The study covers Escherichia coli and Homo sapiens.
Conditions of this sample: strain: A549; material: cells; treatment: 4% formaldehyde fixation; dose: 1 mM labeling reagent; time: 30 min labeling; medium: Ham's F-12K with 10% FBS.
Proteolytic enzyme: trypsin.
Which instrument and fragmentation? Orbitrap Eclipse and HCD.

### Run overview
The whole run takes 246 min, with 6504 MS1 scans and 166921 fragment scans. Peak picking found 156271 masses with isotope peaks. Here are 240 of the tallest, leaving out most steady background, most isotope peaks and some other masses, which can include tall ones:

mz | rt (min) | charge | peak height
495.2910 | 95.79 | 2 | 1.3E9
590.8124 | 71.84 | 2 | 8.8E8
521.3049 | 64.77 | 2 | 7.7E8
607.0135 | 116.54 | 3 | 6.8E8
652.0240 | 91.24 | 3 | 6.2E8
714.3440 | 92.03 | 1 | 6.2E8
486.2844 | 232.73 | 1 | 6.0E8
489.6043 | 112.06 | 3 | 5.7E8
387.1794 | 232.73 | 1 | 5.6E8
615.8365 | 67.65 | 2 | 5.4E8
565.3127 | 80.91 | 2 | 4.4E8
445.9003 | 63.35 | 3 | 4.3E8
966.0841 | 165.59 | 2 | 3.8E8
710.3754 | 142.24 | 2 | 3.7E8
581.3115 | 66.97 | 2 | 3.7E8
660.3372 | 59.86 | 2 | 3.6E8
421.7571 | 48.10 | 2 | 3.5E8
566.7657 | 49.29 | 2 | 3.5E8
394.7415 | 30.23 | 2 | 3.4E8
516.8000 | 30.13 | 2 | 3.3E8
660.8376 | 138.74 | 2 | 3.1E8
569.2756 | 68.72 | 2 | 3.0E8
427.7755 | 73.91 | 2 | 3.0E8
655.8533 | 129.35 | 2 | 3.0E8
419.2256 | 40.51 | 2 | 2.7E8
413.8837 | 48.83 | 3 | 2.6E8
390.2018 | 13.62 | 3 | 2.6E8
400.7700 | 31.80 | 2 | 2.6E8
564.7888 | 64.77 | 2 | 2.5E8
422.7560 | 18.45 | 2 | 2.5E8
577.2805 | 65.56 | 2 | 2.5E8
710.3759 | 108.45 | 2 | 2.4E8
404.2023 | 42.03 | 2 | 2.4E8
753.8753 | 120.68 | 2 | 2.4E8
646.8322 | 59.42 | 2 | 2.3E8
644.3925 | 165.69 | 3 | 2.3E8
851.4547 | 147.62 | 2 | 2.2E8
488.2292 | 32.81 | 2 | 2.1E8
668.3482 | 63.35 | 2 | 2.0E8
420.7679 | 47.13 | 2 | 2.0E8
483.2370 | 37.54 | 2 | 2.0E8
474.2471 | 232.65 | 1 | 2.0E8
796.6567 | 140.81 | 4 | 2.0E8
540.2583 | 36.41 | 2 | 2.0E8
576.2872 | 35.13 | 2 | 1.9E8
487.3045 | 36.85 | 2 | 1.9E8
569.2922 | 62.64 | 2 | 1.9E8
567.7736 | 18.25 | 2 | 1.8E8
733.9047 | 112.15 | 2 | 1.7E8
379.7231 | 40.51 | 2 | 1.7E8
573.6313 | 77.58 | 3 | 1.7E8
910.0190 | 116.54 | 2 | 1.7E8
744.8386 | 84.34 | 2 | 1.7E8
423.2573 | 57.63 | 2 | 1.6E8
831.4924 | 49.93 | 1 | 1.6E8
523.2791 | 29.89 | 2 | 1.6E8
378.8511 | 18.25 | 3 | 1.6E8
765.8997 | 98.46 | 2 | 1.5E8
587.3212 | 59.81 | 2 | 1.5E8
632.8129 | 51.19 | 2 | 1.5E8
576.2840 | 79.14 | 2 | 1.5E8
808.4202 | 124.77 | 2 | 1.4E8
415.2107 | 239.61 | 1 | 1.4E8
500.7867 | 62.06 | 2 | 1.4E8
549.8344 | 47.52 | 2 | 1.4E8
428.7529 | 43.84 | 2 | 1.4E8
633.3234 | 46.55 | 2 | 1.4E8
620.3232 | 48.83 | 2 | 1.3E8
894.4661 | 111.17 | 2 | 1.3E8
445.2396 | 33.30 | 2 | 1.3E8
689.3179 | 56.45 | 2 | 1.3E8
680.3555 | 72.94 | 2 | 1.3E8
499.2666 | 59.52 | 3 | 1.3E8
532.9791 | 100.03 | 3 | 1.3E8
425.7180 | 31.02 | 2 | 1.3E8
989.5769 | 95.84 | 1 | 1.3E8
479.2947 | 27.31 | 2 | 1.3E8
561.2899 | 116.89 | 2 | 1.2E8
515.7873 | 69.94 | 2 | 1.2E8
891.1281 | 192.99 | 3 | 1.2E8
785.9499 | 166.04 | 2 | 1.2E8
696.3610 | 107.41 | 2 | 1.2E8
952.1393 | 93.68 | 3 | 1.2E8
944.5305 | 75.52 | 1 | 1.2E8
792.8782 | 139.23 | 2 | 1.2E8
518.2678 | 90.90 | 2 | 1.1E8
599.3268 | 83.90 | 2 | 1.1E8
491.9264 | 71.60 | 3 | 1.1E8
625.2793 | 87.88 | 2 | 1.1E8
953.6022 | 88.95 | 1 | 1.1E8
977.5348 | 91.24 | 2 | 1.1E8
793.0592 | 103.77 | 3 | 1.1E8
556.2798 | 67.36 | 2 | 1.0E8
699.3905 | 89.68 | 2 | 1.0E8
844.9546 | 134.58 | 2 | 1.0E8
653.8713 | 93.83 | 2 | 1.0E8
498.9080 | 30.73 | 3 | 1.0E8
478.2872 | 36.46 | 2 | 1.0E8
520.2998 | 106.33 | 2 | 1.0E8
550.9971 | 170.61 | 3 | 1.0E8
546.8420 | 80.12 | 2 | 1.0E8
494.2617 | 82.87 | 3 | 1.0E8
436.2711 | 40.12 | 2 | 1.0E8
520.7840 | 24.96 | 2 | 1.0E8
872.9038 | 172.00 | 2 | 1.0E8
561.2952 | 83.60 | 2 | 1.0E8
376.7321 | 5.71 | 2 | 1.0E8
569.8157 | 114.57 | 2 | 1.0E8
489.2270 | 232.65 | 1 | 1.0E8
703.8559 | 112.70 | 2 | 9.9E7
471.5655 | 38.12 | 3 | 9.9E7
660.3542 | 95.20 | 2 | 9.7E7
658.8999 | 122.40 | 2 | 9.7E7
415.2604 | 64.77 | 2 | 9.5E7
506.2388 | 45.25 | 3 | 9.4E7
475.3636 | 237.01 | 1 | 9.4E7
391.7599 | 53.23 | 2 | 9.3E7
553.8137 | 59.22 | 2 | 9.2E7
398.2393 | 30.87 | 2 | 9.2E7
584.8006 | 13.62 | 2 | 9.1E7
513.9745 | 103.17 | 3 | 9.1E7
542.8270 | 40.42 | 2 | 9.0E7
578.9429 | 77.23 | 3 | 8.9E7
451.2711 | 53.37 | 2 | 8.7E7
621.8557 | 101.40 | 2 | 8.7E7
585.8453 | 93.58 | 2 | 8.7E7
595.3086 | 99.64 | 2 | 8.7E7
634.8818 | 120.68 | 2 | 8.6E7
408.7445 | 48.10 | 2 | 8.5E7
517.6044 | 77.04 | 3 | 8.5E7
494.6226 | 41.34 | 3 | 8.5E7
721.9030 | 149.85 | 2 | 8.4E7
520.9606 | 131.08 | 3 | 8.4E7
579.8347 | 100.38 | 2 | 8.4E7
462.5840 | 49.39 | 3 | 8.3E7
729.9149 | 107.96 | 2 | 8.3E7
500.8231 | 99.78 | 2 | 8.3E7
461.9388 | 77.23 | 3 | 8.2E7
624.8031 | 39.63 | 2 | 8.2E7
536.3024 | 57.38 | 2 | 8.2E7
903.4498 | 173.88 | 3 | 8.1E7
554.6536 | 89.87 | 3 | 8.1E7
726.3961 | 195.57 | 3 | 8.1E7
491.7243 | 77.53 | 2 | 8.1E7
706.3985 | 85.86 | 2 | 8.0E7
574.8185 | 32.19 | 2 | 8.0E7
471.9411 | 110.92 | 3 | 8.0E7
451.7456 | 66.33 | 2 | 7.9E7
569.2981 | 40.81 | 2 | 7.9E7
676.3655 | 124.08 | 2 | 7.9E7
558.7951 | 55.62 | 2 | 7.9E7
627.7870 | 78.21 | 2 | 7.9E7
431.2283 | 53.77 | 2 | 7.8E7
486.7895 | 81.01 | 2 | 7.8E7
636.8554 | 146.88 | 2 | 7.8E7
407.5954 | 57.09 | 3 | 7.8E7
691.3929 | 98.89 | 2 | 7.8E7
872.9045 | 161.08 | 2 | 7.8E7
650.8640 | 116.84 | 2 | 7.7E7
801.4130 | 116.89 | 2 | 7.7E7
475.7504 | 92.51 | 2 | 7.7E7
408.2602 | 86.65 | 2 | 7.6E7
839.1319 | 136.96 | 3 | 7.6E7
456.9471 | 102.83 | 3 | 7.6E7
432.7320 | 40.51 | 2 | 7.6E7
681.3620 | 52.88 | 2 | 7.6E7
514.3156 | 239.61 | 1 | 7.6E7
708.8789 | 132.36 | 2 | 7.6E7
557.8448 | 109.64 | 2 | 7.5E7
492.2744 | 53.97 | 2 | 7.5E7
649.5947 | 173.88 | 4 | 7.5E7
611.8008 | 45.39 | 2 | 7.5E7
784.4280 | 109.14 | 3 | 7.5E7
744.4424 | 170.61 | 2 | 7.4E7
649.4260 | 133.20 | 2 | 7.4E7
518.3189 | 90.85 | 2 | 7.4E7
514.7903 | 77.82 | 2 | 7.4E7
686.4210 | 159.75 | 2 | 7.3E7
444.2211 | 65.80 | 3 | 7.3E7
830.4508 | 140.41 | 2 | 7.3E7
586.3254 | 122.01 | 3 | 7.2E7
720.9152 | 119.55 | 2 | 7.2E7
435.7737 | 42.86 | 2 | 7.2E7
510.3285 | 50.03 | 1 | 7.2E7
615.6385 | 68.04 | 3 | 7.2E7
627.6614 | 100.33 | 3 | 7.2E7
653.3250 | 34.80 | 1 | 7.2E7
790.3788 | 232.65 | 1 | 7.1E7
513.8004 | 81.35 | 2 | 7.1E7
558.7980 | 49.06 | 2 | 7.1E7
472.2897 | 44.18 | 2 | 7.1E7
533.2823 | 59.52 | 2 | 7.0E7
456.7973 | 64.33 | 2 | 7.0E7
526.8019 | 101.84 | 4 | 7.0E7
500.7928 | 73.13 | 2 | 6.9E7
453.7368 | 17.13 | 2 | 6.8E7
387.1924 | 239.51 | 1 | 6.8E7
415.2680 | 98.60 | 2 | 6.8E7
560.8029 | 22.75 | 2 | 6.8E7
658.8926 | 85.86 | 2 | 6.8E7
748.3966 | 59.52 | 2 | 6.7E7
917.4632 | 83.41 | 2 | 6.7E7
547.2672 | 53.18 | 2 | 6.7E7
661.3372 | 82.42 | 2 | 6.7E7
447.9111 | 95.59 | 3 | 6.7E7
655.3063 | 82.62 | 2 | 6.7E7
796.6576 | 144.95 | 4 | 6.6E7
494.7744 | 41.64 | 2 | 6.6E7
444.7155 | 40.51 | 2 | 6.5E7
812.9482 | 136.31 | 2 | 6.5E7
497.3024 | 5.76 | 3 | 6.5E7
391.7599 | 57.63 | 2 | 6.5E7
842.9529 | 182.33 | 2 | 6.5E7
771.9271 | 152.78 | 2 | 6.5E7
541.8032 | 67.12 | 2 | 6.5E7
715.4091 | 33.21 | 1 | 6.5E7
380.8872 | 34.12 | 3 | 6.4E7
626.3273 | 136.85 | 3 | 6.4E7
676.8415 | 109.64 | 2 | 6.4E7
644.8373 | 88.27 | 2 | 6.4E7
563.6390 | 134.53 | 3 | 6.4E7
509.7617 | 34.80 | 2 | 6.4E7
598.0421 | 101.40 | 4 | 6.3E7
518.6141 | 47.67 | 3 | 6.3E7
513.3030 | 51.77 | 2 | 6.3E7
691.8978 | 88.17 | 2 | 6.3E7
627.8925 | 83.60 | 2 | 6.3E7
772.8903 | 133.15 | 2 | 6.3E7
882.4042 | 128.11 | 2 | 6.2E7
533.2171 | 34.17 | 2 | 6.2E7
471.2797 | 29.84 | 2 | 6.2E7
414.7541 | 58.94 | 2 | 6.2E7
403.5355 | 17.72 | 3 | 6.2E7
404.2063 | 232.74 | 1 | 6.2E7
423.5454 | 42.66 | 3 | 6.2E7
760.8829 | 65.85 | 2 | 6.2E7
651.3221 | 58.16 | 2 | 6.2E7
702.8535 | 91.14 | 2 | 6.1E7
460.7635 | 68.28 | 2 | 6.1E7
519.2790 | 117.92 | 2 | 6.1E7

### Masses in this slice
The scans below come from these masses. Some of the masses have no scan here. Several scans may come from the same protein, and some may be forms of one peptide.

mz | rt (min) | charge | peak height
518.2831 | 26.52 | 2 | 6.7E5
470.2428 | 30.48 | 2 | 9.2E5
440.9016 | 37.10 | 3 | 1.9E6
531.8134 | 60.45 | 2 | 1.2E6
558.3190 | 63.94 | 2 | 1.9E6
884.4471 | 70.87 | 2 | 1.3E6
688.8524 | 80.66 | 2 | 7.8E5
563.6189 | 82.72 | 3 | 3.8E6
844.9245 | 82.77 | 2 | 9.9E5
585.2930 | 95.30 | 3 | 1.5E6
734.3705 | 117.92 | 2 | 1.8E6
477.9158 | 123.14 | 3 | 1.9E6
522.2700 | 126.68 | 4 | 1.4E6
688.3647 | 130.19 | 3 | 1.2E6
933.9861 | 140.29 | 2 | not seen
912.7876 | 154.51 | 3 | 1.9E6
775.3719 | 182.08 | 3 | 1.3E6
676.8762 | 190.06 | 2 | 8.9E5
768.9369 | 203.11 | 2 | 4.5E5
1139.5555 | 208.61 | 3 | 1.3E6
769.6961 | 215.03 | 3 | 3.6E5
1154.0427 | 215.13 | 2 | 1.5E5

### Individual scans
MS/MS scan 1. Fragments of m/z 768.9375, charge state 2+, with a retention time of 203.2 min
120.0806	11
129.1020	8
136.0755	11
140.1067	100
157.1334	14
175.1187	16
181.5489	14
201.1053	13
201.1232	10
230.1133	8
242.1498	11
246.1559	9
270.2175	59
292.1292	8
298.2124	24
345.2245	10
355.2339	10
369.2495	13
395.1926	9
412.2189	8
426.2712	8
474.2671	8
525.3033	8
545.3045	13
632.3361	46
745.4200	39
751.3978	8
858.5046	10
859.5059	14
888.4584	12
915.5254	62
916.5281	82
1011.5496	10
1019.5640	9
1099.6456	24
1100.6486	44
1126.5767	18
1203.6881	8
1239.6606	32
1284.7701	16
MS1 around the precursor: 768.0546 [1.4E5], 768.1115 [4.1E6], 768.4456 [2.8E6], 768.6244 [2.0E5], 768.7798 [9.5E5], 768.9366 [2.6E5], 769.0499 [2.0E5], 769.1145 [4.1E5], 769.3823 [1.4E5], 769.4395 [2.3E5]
Match: K[Propionyl]IIDFLSALEGFK (40%)
Protein: DNA mismatch repair protein Msh6 (MSH6, P52701), if the peptide is right
Peak assignments: {"120.0806": "immonium F", "129.1020": "y1-18", "157.1334": "a1", "270.2175": "a2", "298.2124": "b2", "751.3978": "y7", "1011.5496": "y9", "1126.5767": "y10", "1239.6606": "y11"}

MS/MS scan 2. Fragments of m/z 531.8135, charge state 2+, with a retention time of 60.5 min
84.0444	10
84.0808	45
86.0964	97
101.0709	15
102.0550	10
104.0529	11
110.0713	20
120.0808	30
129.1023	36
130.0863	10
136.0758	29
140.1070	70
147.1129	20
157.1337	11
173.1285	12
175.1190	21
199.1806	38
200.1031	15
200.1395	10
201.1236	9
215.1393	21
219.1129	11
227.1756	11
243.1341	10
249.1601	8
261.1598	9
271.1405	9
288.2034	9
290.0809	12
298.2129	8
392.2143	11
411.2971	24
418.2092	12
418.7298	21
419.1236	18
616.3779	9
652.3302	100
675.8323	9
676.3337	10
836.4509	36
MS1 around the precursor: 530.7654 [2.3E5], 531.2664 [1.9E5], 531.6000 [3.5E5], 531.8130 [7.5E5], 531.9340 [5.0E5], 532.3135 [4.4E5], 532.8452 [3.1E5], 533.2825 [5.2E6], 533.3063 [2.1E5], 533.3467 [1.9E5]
Match: LLK[Propionyl]PYTGSK (90%)
Protein: DNA mismatch repair protein Msh6 (MSH6, P52701)
Peak assignments: {"84.0808": "immonium K-17", "86.0964": "immonium L/I", "129.1023": "y1-18", "130.0863": "y1-17", "136.0758": "immonium Y", "147.1129": "y1", "199.1806": "a2", "227.1756": "b2", "298.2129": "internal LK[Propionyl]", "392.2143": "y4", "411.2971": "b3", "418.7298": "y7^2", "652.3302": "y6", "836.4509": "y7"}

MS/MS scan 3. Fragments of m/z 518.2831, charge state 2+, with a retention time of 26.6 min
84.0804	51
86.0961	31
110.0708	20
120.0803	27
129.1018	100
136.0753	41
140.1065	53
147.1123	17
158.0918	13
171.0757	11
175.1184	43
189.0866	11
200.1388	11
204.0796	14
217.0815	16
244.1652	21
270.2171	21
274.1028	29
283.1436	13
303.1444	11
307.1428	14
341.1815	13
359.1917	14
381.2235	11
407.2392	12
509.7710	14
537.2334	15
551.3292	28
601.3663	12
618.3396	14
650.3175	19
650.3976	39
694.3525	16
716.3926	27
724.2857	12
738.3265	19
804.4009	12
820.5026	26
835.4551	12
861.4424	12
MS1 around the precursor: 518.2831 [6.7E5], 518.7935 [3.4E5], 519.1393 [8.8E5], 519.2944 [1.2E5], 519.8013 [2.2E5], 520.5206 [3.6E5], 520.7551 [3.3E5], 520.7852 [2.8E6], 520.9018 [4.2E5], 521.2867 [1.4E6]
Match: YRDELK[Propionyl]R (90%)
Protein: DNA replication licensing factor MCM5 (MCM5, P33992)
Peak assignments: {"86.0961": "immonium L/I", "136.0753": "immonium Y", "158.0918": "y1-17", "175.1184": "y1", "303.1444": "b2-17", "509.7710": "prec-17^2", "601.3663": "y4", "716.3926": "y5", "861.4424": "b6"}

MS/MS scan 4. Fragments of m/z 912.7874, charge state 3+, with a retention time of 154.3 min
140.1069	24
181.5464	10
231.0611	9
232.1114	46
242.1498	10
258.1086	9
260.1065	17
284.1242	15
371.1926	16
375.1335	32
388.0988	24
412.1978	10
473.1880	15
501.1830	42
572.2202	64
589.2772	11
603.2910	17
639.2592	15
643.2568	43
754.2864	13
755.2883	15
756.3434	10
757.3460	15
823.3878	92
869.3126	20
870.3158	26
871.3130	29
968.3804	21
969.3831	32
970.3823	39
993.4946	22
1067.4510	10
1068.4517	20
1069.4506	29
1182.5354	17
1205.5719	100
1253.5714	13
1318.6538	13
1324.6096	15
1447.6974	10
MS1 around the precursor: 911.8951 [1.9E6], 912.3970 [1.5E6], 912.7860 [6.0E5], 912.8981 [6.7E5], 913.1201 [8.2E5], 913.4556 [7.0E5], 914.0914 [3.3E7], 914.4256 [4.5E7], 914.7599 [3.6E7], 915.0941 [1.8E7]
Match: C[Carbamidomethyl]VDFQTLK[Propionyl]LQELPDAVPHGEMPR (35%)
Protein: DNA replication licensing factor MCM5 (MCM5, P33992), if the peptide is right
Peak assignments: {"232.1114": "a2", "260.1065": "b2", "284.1242": "internal PDA", "371.1926": "internal LQE", "375.1335": "b3", "412.1978": "y7^2", "589.2772": "y5", "603.2910": "y11^2", "823.3878": "y7", "993.4946": "y9", "1205.5719": "y11", "1318.6538": "y12", "1447.6974": "y13"}

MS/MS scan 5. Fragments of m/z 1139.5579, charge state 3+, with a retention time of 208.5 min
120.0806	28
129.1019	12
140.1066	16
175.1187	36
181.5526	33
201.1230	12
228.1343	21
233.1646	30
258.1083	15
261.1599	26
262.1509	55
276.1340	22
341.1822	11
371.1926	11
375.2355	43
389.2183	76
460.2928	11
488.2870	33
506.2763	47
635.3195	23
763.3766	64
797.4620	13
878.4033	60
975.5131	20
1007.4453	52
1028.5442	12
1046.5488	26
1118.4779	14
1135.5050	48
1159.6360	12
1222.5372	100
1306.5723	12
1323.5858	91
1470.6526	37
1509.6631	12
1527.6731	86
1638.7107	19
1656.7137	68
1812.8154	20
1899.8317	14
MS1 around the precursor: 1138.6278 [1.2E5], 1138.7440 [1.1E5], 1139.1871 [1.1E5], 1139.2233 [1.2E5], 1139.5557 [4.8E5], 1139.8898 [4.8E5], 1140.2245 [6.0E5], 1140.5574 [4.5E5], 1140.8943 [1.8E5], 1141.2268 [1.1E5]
Match: LFQVSTLDAALSGTLSGVEGFTSQEDQEMLSR (99%)
Protein: DNA replication licensing factor MCM5 (MCM5, P33992)
Peak assignments: {"120.0806": "immonium F", "175.1187": "y1", "201.1230": "internal LS", "228.1343": "internal QV", "233.1646": "a2", "258.1083": "internal QE", "261.1599": "b2", "262.1509": "y2", "276.1340": "internal FQ", "371.1926": "internal LDAA", "375.2355": "y3", "389.2183": "b3", "460.2928": "a4", "488.2870": "b4", "506.2763": "y4", "635.3195": "y5", "763.3766": "y6", "878.4033": "y7", "975.5131": "b9", "1007.4453": "y8", "1028.5442": "b10-18", "1046.5488": "b10", "1118.4779": "y9-17", "1135.5050": "y9", "1159.6360": "b11", "1222.5372": "y10", "1323.5858": "y11", "1470.6526": "y12", "1509.6631": "y13-18", "1527.6731": "y13", "1638.7107": "y14-18", "1656.7137": "y14", "1812.8154": "y16", "1899.8317": "y17"}

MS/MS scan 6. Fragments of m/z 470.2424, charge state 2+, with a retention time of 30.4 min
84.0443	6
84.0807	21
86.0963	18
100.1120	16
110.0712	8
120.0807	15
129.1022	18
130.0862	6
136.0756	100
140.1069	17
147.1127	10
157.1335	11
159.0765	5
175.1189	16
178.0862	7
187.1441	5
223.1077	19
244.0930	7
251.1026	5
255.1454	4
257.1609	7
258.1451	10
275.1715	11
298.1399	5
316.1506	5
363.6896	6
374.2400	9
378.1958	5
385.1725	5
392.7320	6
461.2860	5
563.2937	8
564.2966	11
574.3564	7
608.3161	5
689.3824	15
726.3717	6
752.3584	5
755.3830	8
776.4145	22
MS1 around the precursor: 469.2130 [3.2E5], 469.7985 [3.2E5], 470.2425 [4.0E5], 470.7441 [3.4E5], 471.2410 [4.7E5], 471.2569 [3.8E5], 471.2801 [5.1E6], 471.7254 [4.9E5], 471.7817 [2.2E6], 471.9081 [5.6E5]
Match: YSDSLVQK (99%)
Protein: DNA mismatch repair protein Msh6 (MSH6, P52701)
Peak assignments: {"84.0443": "immonium Q-17", "84.0807": "immonium K-17", "86.0963": "immonium L/I", "129.1022": "y1-18", "130.0862": "y1-17", "136.0756": "immonium Y", "147.1127": "y1", "223.1077": "a2", "251.1026": "b2", "257.1609": "y2-18", "258.1451": "y2-17", "275.1715": "y2", "298.1399": "internal DSL-18", "316.1506": "internal DSL", "374.2400": "y3", "574.3564": "y5", "689.3824": "y6", "776.4145": "y7"}

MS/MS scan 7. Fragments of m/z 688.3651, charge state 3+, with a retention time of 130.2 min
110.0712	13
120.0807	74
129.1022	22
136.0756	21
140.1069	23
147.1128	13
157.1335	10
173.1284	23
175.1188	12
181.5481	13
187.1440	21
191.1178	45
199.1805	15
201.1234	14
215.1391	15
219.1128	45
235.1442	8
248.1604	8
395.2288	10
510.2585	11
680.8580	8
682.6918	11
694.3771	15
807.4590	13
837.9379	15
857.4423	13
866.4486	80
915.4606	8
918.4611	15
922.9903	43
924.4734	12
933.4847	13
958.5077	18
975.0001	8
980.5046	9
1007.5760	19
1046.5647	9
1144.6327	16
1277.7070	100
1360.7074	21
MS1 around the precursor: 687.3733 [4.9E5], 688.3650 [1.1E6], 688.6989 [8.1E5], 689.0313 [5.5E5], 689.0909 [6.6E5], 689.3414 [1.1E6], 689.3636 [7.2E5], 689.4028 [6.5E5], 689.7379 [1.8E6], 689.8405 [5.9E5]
Match: FAIGSQVSEHSIIK[Propionyl]DFTK (90%)
Protein: DNA replication licensing factor MCM5 (MCM5, P33992)
Peak assignments: {"110.0712": "immonium H", "120.0807": "immonium F", "129.1022": "y1-18", "147.1128": "y1", "173.1284": "internal SI-28", "191.1178": "a2", "201.1234": "internal SI", "219.1128": "b2", "248.1604": "y2", "395.2288": "y3", "510.2585": "y4", "680.8580": "y11^2", "682.6918": "prec-17^3", "694.3771": "y5", "807.4590": "y6", "837.9379": "y14^2", "857.4423": "y15-18^2", "866.4486": "y15^2", "922.9903": "y16^2", "958.5077": "y17^2", "1007.5760": "y8", "1144.6327": "y9", "1360.7074": "y11"}

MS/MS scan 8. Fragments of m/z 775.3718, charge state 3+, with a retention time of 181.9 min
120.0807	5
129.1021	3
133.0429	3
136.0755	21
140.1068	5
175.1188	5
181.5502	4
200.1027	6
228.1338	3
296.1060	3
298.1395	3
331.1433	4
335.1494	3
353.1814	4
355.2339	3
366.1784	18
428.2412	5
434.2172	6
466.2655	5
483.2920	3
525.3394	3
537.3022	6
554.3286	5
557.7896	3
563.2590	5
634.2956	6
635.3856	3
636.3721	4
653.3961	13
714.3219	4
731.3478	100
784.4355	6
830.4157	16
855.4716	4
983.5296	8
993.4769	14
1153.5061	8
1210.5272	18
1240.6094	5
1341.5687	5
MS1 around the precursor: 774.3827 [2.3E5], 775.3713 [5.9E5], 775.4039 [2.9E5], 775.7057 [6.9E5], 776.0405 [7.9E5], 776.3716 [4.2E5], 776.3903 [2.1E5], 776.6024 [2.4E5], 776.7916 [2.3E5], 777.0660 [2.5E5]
Match: QAGLLAVMAQMGC[Carbamidomethyl]YVPAEVC[Carbamidomethyl]R (99%)
Protein: DNA mismatch repair protein Msh6 (MSH6, P52701)
Peak assignments: {"133.0429": "immonium C(cam)", "136.0755": "immonium Y", "175.1188": "y1", "200.1027": "b2", "298.1395": "internal PAE", "331.1433": "internal MAQ", "335.1494": "y2", "353.1814": "b4-17", "355.2339": "internal AGLL", "366.1784": "y6^2", "434.2172": "y3", "466.2655": "b5-17", "483.2920": "b5", "537.3022": "b6-17", "554.3286": "b6", "563.2590": "y4", "634.2956": "y5", "635.3856": "b7-18", "636.3721": "b7-17", "653.3961": "b7", "714.3219": "y6-17", "731.3478": "y6", "784.4355": "b8", "830.4157": "y7", "855.4716": "b9", "983.5296": "b10", "993.4769": "y8", "1153.5061": "y9", "1210.5272": "y10", "1341.5687": "y11"}

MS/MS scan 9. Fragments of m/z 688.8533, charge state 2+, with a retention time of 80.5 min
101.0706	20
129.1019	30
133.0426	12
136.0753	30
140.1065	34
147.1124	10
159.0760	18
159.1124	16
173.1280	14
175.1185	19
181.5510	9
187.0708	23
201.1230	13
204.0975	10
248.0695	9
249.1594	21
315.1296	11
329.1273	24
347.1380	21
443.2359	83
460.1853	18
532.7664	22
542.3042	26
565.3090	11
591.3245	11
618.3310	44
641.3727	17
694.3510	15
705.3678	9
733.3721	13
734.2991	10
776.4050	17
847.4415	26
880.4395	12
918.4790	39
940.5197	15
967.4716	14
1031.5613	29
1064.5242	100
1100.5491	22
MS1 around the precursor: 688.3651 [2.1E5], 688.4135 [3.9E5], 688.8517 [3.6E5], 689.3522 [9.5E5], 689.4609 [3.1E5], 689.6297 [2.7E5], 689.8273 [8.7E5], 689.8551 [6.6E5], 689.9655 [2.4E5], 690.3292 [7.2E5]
Match: YLC[Carbamidomethyl]DK[Propionyl]VVPGNR (90%)
Protein: DNA replication licensing factor MCM5 (MCM5, P33992)
Peak assignments: {"133.0426": "immonium C(cam)", "136.0753": "immonium Y", "175.1185": "y1", "249.1594": "a2", "443.2359": "y4", "460.1853": "internal C[Carbamidomethyl]DK[Propionyl]", "542.3042": "y5", "641.3727": "y6", "940.5197": "y8", "1100.5491": "y9"}

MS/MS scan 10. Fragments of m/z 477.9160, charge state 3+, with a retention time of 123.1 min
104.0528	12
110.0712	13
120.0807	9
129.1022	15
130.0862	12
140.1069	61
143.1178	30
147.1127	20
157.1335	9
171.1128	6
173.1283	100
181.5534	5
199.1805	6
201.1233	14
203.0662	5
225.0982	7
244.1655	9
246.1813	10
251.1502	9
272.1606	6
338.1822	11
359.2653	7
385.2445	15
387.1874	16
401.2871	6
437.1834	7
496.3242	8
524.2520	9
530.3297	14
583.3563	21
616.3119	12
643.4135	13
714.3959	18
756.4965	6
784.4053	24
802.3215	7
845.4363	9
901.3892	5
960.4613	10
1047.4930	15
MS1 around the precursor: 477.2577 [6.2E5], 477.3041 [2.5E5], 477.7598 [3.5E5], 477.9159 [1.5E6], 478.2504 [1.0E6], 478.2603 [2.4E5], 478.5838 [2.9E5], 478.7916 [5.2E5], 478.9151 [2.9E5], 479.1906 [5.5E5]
Match: SLK[Propionyl]SDMMSHLVK (90%)
Protein: DNA replication licensing factor MCM5 (MCM5, P33992)
Peak assignments: {"104.0528": "immonium M", "110.0712": "immonium H", "129.1022": "y1-18", "130.0862": "y1-17", "147.1127": "y1", "173.1283": "a2", "201.1233": "b2", "203.0662": "internal SD", "225.0982": "internal SH", "244.1655": "internal K[Propionyl]S-28", "246.1813": "y2", "251.1502": "internal HL", "272.1606": "internal K[Propionyl]S", "338.1822": "internal SHL", "359.2653": "y3", "385.2445": "b3", "387.1874": "internal K[Propionyl]SD", "496.3242": "y4", "524.2520": "y9^2", "583.3563": "y5", "616.3119": "y10^2", "714.3959": "y6", "845.4363": "y7", "960.4613": "y8", "1047.4930": "y9"}

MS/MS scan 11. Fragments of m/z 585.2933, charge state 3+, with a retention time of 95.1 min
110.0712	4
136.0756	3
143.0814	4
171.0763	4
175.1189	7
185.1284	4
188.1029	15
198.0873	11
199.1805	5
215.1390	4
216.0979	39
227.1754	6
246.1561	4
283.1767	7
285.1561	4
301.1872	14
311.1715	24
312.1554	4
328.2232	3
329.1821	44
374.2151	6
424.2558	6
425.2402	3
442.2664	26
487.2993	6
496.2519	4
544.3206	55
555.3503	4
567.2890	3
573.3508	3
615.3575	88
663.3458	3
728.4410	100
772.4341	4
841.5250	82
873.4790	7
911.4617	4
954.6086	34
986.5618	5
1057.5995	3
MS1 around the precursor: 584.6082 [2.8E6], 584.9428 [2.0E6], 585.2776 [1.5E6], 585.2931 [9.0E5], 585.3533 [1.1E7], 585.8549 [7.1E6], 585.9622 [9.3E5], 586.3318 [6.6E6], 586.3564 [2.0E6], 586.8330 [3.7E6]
Match: HLEEAFTSEHWLVR (60%)
Protein: Dolichyl-diphosphooligosaccharide--protein glycosyltransferase subunit STT3B (STT3B, Q8TCJ2), if the peptide is right
Peak assignments: {"110.0712": "immonium H", "175.1189": "y1", "573.3508": "y4"}
Probable second peptide in the scan: NTLLIAGLQAR (2+), giving b2 216.0979, y2 246.1561, b3 329.1821, y3 374.2151, b4 442.2664, y4 487.2993, y5 544.3206, b5 555.3503, y6 615.3575, y7 728.4410, y8 841.5250, y9 954.6086

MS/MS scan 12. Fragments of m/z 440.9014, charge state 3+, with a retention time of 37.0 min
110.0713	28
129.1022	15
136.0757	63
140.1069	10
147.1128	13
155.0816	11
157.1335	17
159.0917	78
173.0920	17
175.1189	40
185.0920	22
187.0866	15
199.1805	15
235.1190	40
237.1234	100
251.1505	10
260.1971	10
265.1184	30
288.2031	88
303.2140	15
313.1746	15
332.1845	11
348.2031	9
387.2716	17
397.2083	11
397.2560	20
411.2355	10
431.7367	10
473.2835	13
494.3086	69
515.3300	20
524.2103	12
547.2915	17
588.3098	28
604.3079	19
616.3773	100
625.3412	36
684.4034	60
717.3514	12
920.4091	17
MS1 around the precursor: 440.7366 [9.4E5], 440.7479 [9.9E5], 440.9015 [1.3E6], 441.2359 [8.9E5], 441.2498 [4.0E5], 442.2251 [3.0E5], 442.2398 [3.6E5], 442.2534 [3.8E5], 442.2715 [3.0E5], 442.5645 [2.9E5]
Match: IAEGEHPK[Propionyl]DIR (90%)
Protein: Dolichyl-diphosphooligosaccharide--protein glycosyltransferase subunit STT3B (STT3B, Q8TCJ2)
Peak assignments: {"110.0713": "immonium H", "157.1335": "a2", "175.1189": "y1", "288.2031": "y2", "397.2083": "internal PK[Propionyl]D", "411.2355": "y6^2", "604.3079": "y10^2", "684.4034": "y5"}

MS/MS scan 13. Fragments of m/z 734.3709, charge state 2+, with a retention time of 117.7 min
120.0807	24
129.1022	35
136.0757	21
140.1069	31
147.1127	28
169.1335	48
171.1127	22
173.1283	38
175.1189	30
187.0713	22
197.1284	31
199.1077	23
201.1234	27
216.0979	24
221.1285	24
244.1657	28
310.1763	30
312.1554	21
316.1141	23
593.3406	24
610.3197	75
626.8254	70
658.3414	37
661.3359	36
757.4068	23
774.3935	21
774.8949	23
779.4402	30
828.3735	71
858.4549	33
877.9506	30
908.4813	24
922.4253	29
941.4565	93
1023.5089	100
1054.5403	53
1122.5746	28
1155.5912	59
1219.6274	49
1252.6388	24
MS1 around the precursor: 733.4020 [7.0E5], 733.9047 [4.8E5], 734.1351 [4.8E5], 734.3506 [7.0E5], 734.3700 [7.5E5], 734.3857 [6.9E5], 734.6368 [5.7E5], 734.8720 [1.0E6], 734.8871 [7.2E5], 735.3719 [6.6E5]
Match: AGSPTLLNC[Carbamidomethyl]LMYK (99%)
Protein: Dolichyl-diphosphooligosaccharide--protein glycosyltransferase subunit STT3B (STT3B, Q8TCJ2)
Peak assignments: {"129.1022": "y1-18", "136.0757": "immonium Y", "147.1127": "y1", "216.0979": "b3", "310.1763": "y2", "626.8254": "y10^2", "661.3359": "y11-18^2", "828.3735": "y6", "941.4565": "y7", "1054.5403": "y8", "1155.5912": "y9", "1252.6388": "y10"}

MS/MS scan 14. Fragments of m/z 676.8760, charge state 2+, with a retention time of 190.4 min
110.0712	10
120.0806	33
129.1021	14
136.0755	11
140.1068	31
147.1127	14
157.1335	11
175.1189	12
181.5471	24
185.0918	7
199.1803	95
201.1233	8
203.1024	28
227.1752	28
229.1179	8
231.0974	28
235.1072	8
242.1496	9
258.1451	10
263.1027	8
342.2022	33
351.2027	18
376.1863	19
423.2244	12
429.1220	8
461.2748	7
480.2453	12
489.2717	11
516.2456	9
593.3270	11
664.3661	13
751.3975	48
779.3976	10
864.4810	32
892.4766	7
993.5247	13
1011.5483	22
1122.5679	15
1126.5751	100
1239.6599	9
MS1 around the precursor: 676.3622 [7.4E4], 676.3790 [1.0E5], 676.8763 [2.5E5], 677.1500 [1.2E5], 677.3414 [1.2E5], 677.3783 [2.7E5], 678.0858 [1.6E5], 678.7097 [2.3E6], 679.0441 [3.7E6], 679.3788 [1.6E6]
Match: IIDFLSALEGFK (99%)
Protein: DNA mismatch repair protein Msh6 (MSH6, P52701)
Peak assignments: {"120.0806": "immonium F", "129.1021": "y1-18", "147.1127": "y1", "199.1803": "a2", "201.1233": "internal LS", "227.1752": "b2", "229.1179": "internal ID", "235.1072": "internal DF-28", "263.1027": "internal DF", "342.2022": "b3", "351.2027": "y3", "376.1863": "internal IDF", "461.2748": "a4", "480.2453": "y4", "489.2717": "b4", "593.3270": "y5", "664.3661": "y6", "751.3975": "y7", "864.4810": "y8", "1011.5483": "y9", "1126.5751": "y10", "1239.6599": "y11"}

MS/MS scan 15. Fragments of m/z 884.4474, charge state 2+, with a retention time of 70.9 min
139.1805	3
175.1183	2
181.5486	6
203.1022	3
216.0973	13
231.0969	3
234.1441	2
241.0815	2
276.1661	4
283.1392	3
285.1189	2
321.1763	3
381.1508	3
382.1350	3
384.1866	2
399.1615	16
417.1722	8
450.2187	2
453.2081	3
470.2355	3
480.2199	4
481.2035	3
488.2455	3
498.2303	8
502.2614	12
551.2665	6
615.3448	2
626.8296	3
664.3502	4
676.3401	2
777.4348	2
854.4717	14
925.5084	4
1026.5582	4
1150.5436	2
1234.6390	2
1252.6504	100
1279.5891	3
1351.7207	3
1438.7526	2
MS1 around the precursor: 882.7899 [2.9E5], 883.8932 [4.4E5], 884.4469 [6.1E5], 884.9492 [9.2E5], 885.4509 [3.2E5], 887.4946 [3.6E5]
Match: ETPSATKQATSISSETK isolated at M+2 (85%)
Protein: DNA mismatch repair protein Msh6 (MSH6, P52701)
Peak assignments: {"203.1022": "a2", "231.0969": "b2", "551.2665": "y5", "664.3502": "y6", "1438.7526": "y14"}

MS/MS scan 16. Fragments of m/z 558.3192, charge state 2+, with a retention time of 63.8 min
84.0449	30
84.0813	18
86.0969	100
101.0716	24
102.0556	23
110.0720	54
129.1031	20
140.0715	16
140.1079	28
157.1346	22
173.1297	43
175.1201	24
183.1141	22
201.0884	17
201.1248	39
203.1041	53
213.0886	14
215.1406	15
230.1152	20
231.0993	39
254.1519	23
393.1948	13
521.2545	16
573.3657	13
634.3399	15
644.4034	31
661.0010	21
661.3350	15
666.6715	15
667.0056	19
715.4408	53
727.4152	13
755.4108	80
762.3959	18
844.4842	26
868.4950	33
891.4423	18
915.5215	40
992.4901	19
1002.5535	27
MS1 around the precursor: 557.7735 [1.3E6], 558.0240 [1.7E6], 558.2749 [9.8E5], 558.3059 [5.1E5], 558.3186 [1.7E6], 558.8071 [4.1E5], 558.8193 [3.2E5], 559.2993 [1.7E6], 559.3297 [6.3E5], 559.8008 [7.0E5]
Match: LSAEAAEK[Propionyl]LK (85%); LSAEAAEKLK[Propionyl] (5%)
Protein: DNA replication licensing factor MCM5 (MCM5, P33992)
Peak assignments for the leading candidate: {"84.0449": "immonium E-18", "84.0813": "immonium K-17", "86.0969": "immonium L/I", "102.0556": "immonium E", "129.1031": "y1-18", "173.1297": "a2", "183.1141": "b2-18", "201.1248": "b2", "254.1519": "b3-18", "573.3657": "y4", "644.4034": "y5", "715.4408": "y6", "844.4842": "y7", "915.5215": "y8", "1002.5535": "y9"}

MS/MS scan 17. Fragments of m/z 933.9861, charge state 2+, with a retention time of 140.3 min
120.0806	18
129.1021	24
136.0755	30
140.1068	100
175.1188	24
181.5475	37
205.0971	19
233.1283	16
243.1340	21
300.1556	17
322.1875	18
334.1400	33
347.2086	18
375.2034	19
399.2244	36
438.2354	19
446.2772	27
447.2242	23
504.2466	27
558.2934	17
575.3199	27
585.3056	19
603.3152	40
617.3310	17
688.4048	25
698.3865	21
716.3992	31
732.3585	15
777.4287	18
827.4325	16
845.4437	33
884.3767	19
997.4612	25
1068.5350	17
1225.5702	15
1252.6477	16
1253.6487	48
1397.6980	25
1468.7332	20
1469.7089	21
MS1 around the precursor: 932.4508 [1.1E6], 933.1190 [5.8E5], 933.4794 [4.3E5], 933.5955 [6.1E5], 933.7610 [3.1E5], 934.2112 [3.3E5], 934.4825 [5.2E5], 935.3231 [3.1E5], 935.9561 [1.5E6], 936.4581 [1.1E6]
Match: VDK[Propionyl]AGSPTLLNC[Carbamidomethyl]LMYK isolated at M+1 (25%); VDKAGSPTLLNC[Carbamidomethyl]LMYK[Propionyl] isolated at M+1 (15%)
Protein: Dolichyl-diphosphooligosaccharide--protein glycosyltransferase subunit STT3B (STT3B, Q8TCJ2), if the peptide is right
Peak assignments for the leading candidate: {"129.1021": "y1-18", "136.0755": "immonium Y", "399.2244": "b3", "1252.6477": "y10", "1253.6487": "y10 13C"}

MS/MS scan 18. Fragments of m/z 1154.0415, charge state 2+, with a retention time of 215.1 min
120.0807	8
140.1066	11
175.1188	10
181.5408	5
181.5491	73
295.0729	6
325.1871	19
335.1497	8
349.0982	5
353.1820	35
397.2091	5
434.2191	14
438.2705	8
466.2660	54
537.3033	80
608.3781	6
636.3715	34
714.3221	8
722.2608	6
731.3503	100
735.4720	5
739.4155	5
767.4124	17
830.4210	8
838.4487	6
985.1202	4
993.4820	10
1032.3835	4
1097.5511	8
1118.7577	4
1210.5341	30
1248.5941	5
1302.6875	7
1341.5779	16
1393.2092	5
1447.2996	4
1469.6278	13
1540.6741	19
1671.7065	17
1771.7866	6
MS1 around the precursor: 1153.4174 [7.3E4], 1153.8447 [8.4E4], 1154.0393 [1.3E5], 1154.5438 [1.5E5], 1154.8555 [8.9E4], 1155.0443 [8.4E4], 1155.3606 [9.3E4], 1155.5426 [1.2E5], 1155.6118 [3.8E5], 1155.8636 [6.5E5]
Relative to scan 8, the neutral mass is about 17.03 Da lighter. Shared peaks include that scan's y1, y2, y3, y6, y7, y8, y10 and y11. Moved by the same mass: scan 8's b5 to 466.2660, b6 to 537.3033, b7 to 636.3715, b8 to 767.4124, b9 to 838.4487.
Match: [Gln->pyro-Glu]-QAGLLAVMAQMGC[Carbamidomethyl]YVPAEVC[Carbamidomethyl]R (99%)
Protein: DNA mismatch repair protein Msh6 (MSH6, P52701)
Peak assignments: {"175.1188": "y1", "325.1871": "a4", "335.1497": "y2", "349.0982": "internal MGC[Carbamidomethyl]", "353.1820": "b4", "397.2091": "internal VPAE", "434.2191": "y3", "438.2705": "a5", "466.2660": "b5", "537.3033": "b6", "608.3781": "a7", "636.3715": "b7", "714.3221": "y6-17", "731.3503": "y6", "739.4155": "a8", "767.4124": "b8", "830.4210": "y7", "838.4487": "b9", "993.4820": "y8", "1097.5511": "b11", "1210.5341": "y10", "1341.5779": "y11", "1469.6278": "y12", "1540.6741": "y13", "1671.7065": "y14"}

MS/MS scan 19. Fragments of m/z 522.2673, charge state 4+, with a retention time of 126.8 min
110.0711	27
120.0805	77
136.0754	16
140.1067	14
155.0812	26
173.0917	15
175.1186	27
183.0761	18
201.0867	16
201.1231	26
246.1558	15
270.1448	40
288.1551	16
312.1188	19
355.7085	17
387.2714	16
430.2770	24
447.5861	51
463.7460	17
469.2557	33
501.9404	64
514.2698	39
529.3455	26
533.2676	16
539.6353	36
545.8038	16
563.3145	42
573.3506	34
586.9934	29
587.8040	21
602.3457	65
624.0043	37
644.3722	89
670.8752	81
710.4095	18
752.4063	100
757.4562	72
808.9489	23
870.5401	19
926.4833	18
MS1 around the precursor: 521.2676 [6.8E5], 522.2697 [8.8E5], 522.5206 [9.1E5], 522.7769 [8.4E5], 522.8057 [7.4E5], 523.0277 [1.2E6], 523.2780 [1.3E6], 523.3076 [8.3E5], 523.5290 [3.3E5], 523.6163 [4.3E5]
Match: FK[Propionyl]HLEEAFTSEHWLVR isolated at M+1 (90%)
Protein: Dolichyl-diphosphooligosaccharide--protein glycosyltransferase subunit STT3B (STT3B, Q8TCJ2)
Peak assignments: {"110.0711": "immonium H", "120.0805": "immonium F", "175.1186": "y1", "355.7085": "y5^2", "387.2714": "y3", "463.7460": "y7^2", "469.2557": "b3", "514.2698": "y8^2", "573.3506": "y4", "587.8040": "y9^2", "710.4095": "y5", "926.4833": "y7"}

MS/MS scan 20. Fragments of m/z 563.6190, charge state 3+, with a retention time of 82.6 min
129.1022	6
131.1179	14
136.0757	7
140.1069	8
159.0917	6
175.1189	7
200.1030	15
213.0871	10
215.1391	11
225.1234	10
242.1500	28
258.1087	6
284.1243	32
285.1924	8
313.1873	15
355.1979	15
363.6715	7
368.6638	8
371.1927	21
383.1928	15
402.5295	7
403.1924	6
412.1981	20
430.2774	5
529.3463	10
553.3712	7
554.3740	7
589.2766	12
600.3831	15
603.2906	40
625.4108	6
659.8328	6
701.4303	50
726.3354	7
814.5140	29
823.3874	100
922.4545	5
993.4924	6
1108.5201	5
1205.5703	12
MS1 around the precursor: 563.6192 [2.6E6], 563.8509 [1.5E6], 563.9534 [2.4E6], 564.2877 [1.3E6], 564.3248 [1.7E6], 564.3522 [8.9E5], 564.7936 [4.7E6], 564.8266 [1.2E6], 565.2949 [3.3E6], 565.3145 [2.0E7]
Match: LQELPDAVPHGEMPR (99%)
Protein: DNA replication licensing factor MCM5 (MCM5, P33992)
Peak assignments: {"175.1189": "y1", "213.0871": "internal PD", "225.1234": "b2-17", "242.1500": "b2", "258.1087": "internal QE", "284.1243": "internal PDA", "363.6715": "y6^2", "371.1927": "b3", "383.1928": "internal PDAV", "403.1924": "y7-18^2", "412.1981": "y7^2", "589.2766": "y5", "603.2906": "y11^2", "659.8328": "y12^2", "726.3354": "y6", "823.3874": "y7", "922.4545": "y8", "993.4924": "y9", "1108.5201": "y10", "1205.5703": "y11"}

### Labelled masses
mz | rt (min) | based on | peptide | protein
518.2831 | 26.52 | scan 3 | YRDELK[Propionyl]R | MCM5
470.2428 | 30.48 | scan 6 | YSDSLVQK | MSH6
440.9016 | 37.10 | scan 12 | IAEGEHPK[Propionyl]DIR | STT3B
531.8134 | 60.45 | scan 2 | LLK[Propionyl]PYTGSK | MSH6
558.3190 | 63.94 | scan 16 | LSAEAAEK[Propionyl]LK (site uncertain) | MCM5
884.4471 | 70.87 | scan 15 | ETPSATKQATSISSETK isolated at M+2 | MSH6
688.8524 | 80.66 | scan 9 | YLC[Carbamidomethyl]DK[Propionyl]VVPGNR | MCM5
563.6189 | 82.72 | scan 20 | LQELPDAVPHGEMPR | MCM5
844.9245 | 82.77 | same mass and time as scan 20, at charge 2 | LQELPDAVPHGEMPR | MCM5
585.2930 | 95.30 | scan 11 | HLEEAFTSEHWLVR (uncertain) | STT3B, if the peptide is right
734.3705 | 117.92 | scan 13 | AGSPTLLNC[Carbamidomethyl]LMYK | STT3B
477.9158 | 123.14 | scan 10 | SLK[Propionyl]SDMMSHLVK | MCM5
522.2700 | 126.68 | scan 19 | FK[Propionyl]HLEEAFTSEHWLVR isolated at M+1 | STT3B
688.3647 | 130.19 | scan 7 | FAIGSQVSEHSIIK[Propionyl]DFTK | MCM5
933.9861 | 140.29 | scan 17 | VDK[Propionyl]AGSPTLLNC[Carbamidomethyl]LMYK isolated at M+1 (only a guess) | STT3B, if the peptide is right
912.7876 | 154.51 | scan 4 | C[Carbamidomethyl]VDFQTLK[Propionyl]LQELPDAVPHGEMPR (only a guess) | MCM5, if the peptide is right
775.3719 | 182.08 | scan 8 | QAGLLAVMAQMGC[Carbamidomethyl]YVPAEVC[Carbamidomethyl]R | MSH6
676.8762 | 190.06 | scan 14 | IIDFLSALEGFK | MSH6
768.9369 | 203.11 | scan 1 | K[Propionyl]IIDFLSALEGFK (only a guess) | MSH6, if the peptide is right
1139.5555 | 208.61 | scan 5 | LFQVSTLDAALSGTLSGVEGFTSQEDQEMLSR | MCM5
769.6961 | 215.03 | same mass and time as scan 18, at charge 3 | [Gln->pyro-Glu]-QAGLLAVMAQMGC[Carbamidomethyl]YVPAEVC[Carbamidomethyl]R | MSH6
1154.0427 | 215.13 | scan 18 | [Gln->pyro-Glu]-QAGLLAVMAQMGC[Carbamidomethyl]YVPAEVC[Carbamidomethyl]R | MSH6

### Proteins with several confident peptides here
- Scans 2, 6, 8, 14, 15 and 18: 5 peptides of DNA mismatch repair protein Msh6 (MSH6, P52701). These scans cover residues 147-155, 318-334, 469-476, 855-866 and 1146-1166 of its 1360 residues. Scan 1 may belong here too.
- Scans 3, 5, 7, 9, 10, 16 and 20: 7 peptides of DNA replication licensing factor MCM5 (MCM5, P33992). These scans cover residues 55-61, 139-150, 229-243, 252-262, 574-583, 643-674 and 683-700 of its 734 residues. Scan 4 may belong here too.
- Scans 12, 13 and 19: 3 peptides of Dolichyl-diphosphooligosaccharide--protein glycosyltransferase subunit STT3B (STT3B, Q8TCJ2). These scans cover residues 681-691, 707-719 and 753-768 of its 826 residues. Scans 11 and 17 may belong here too.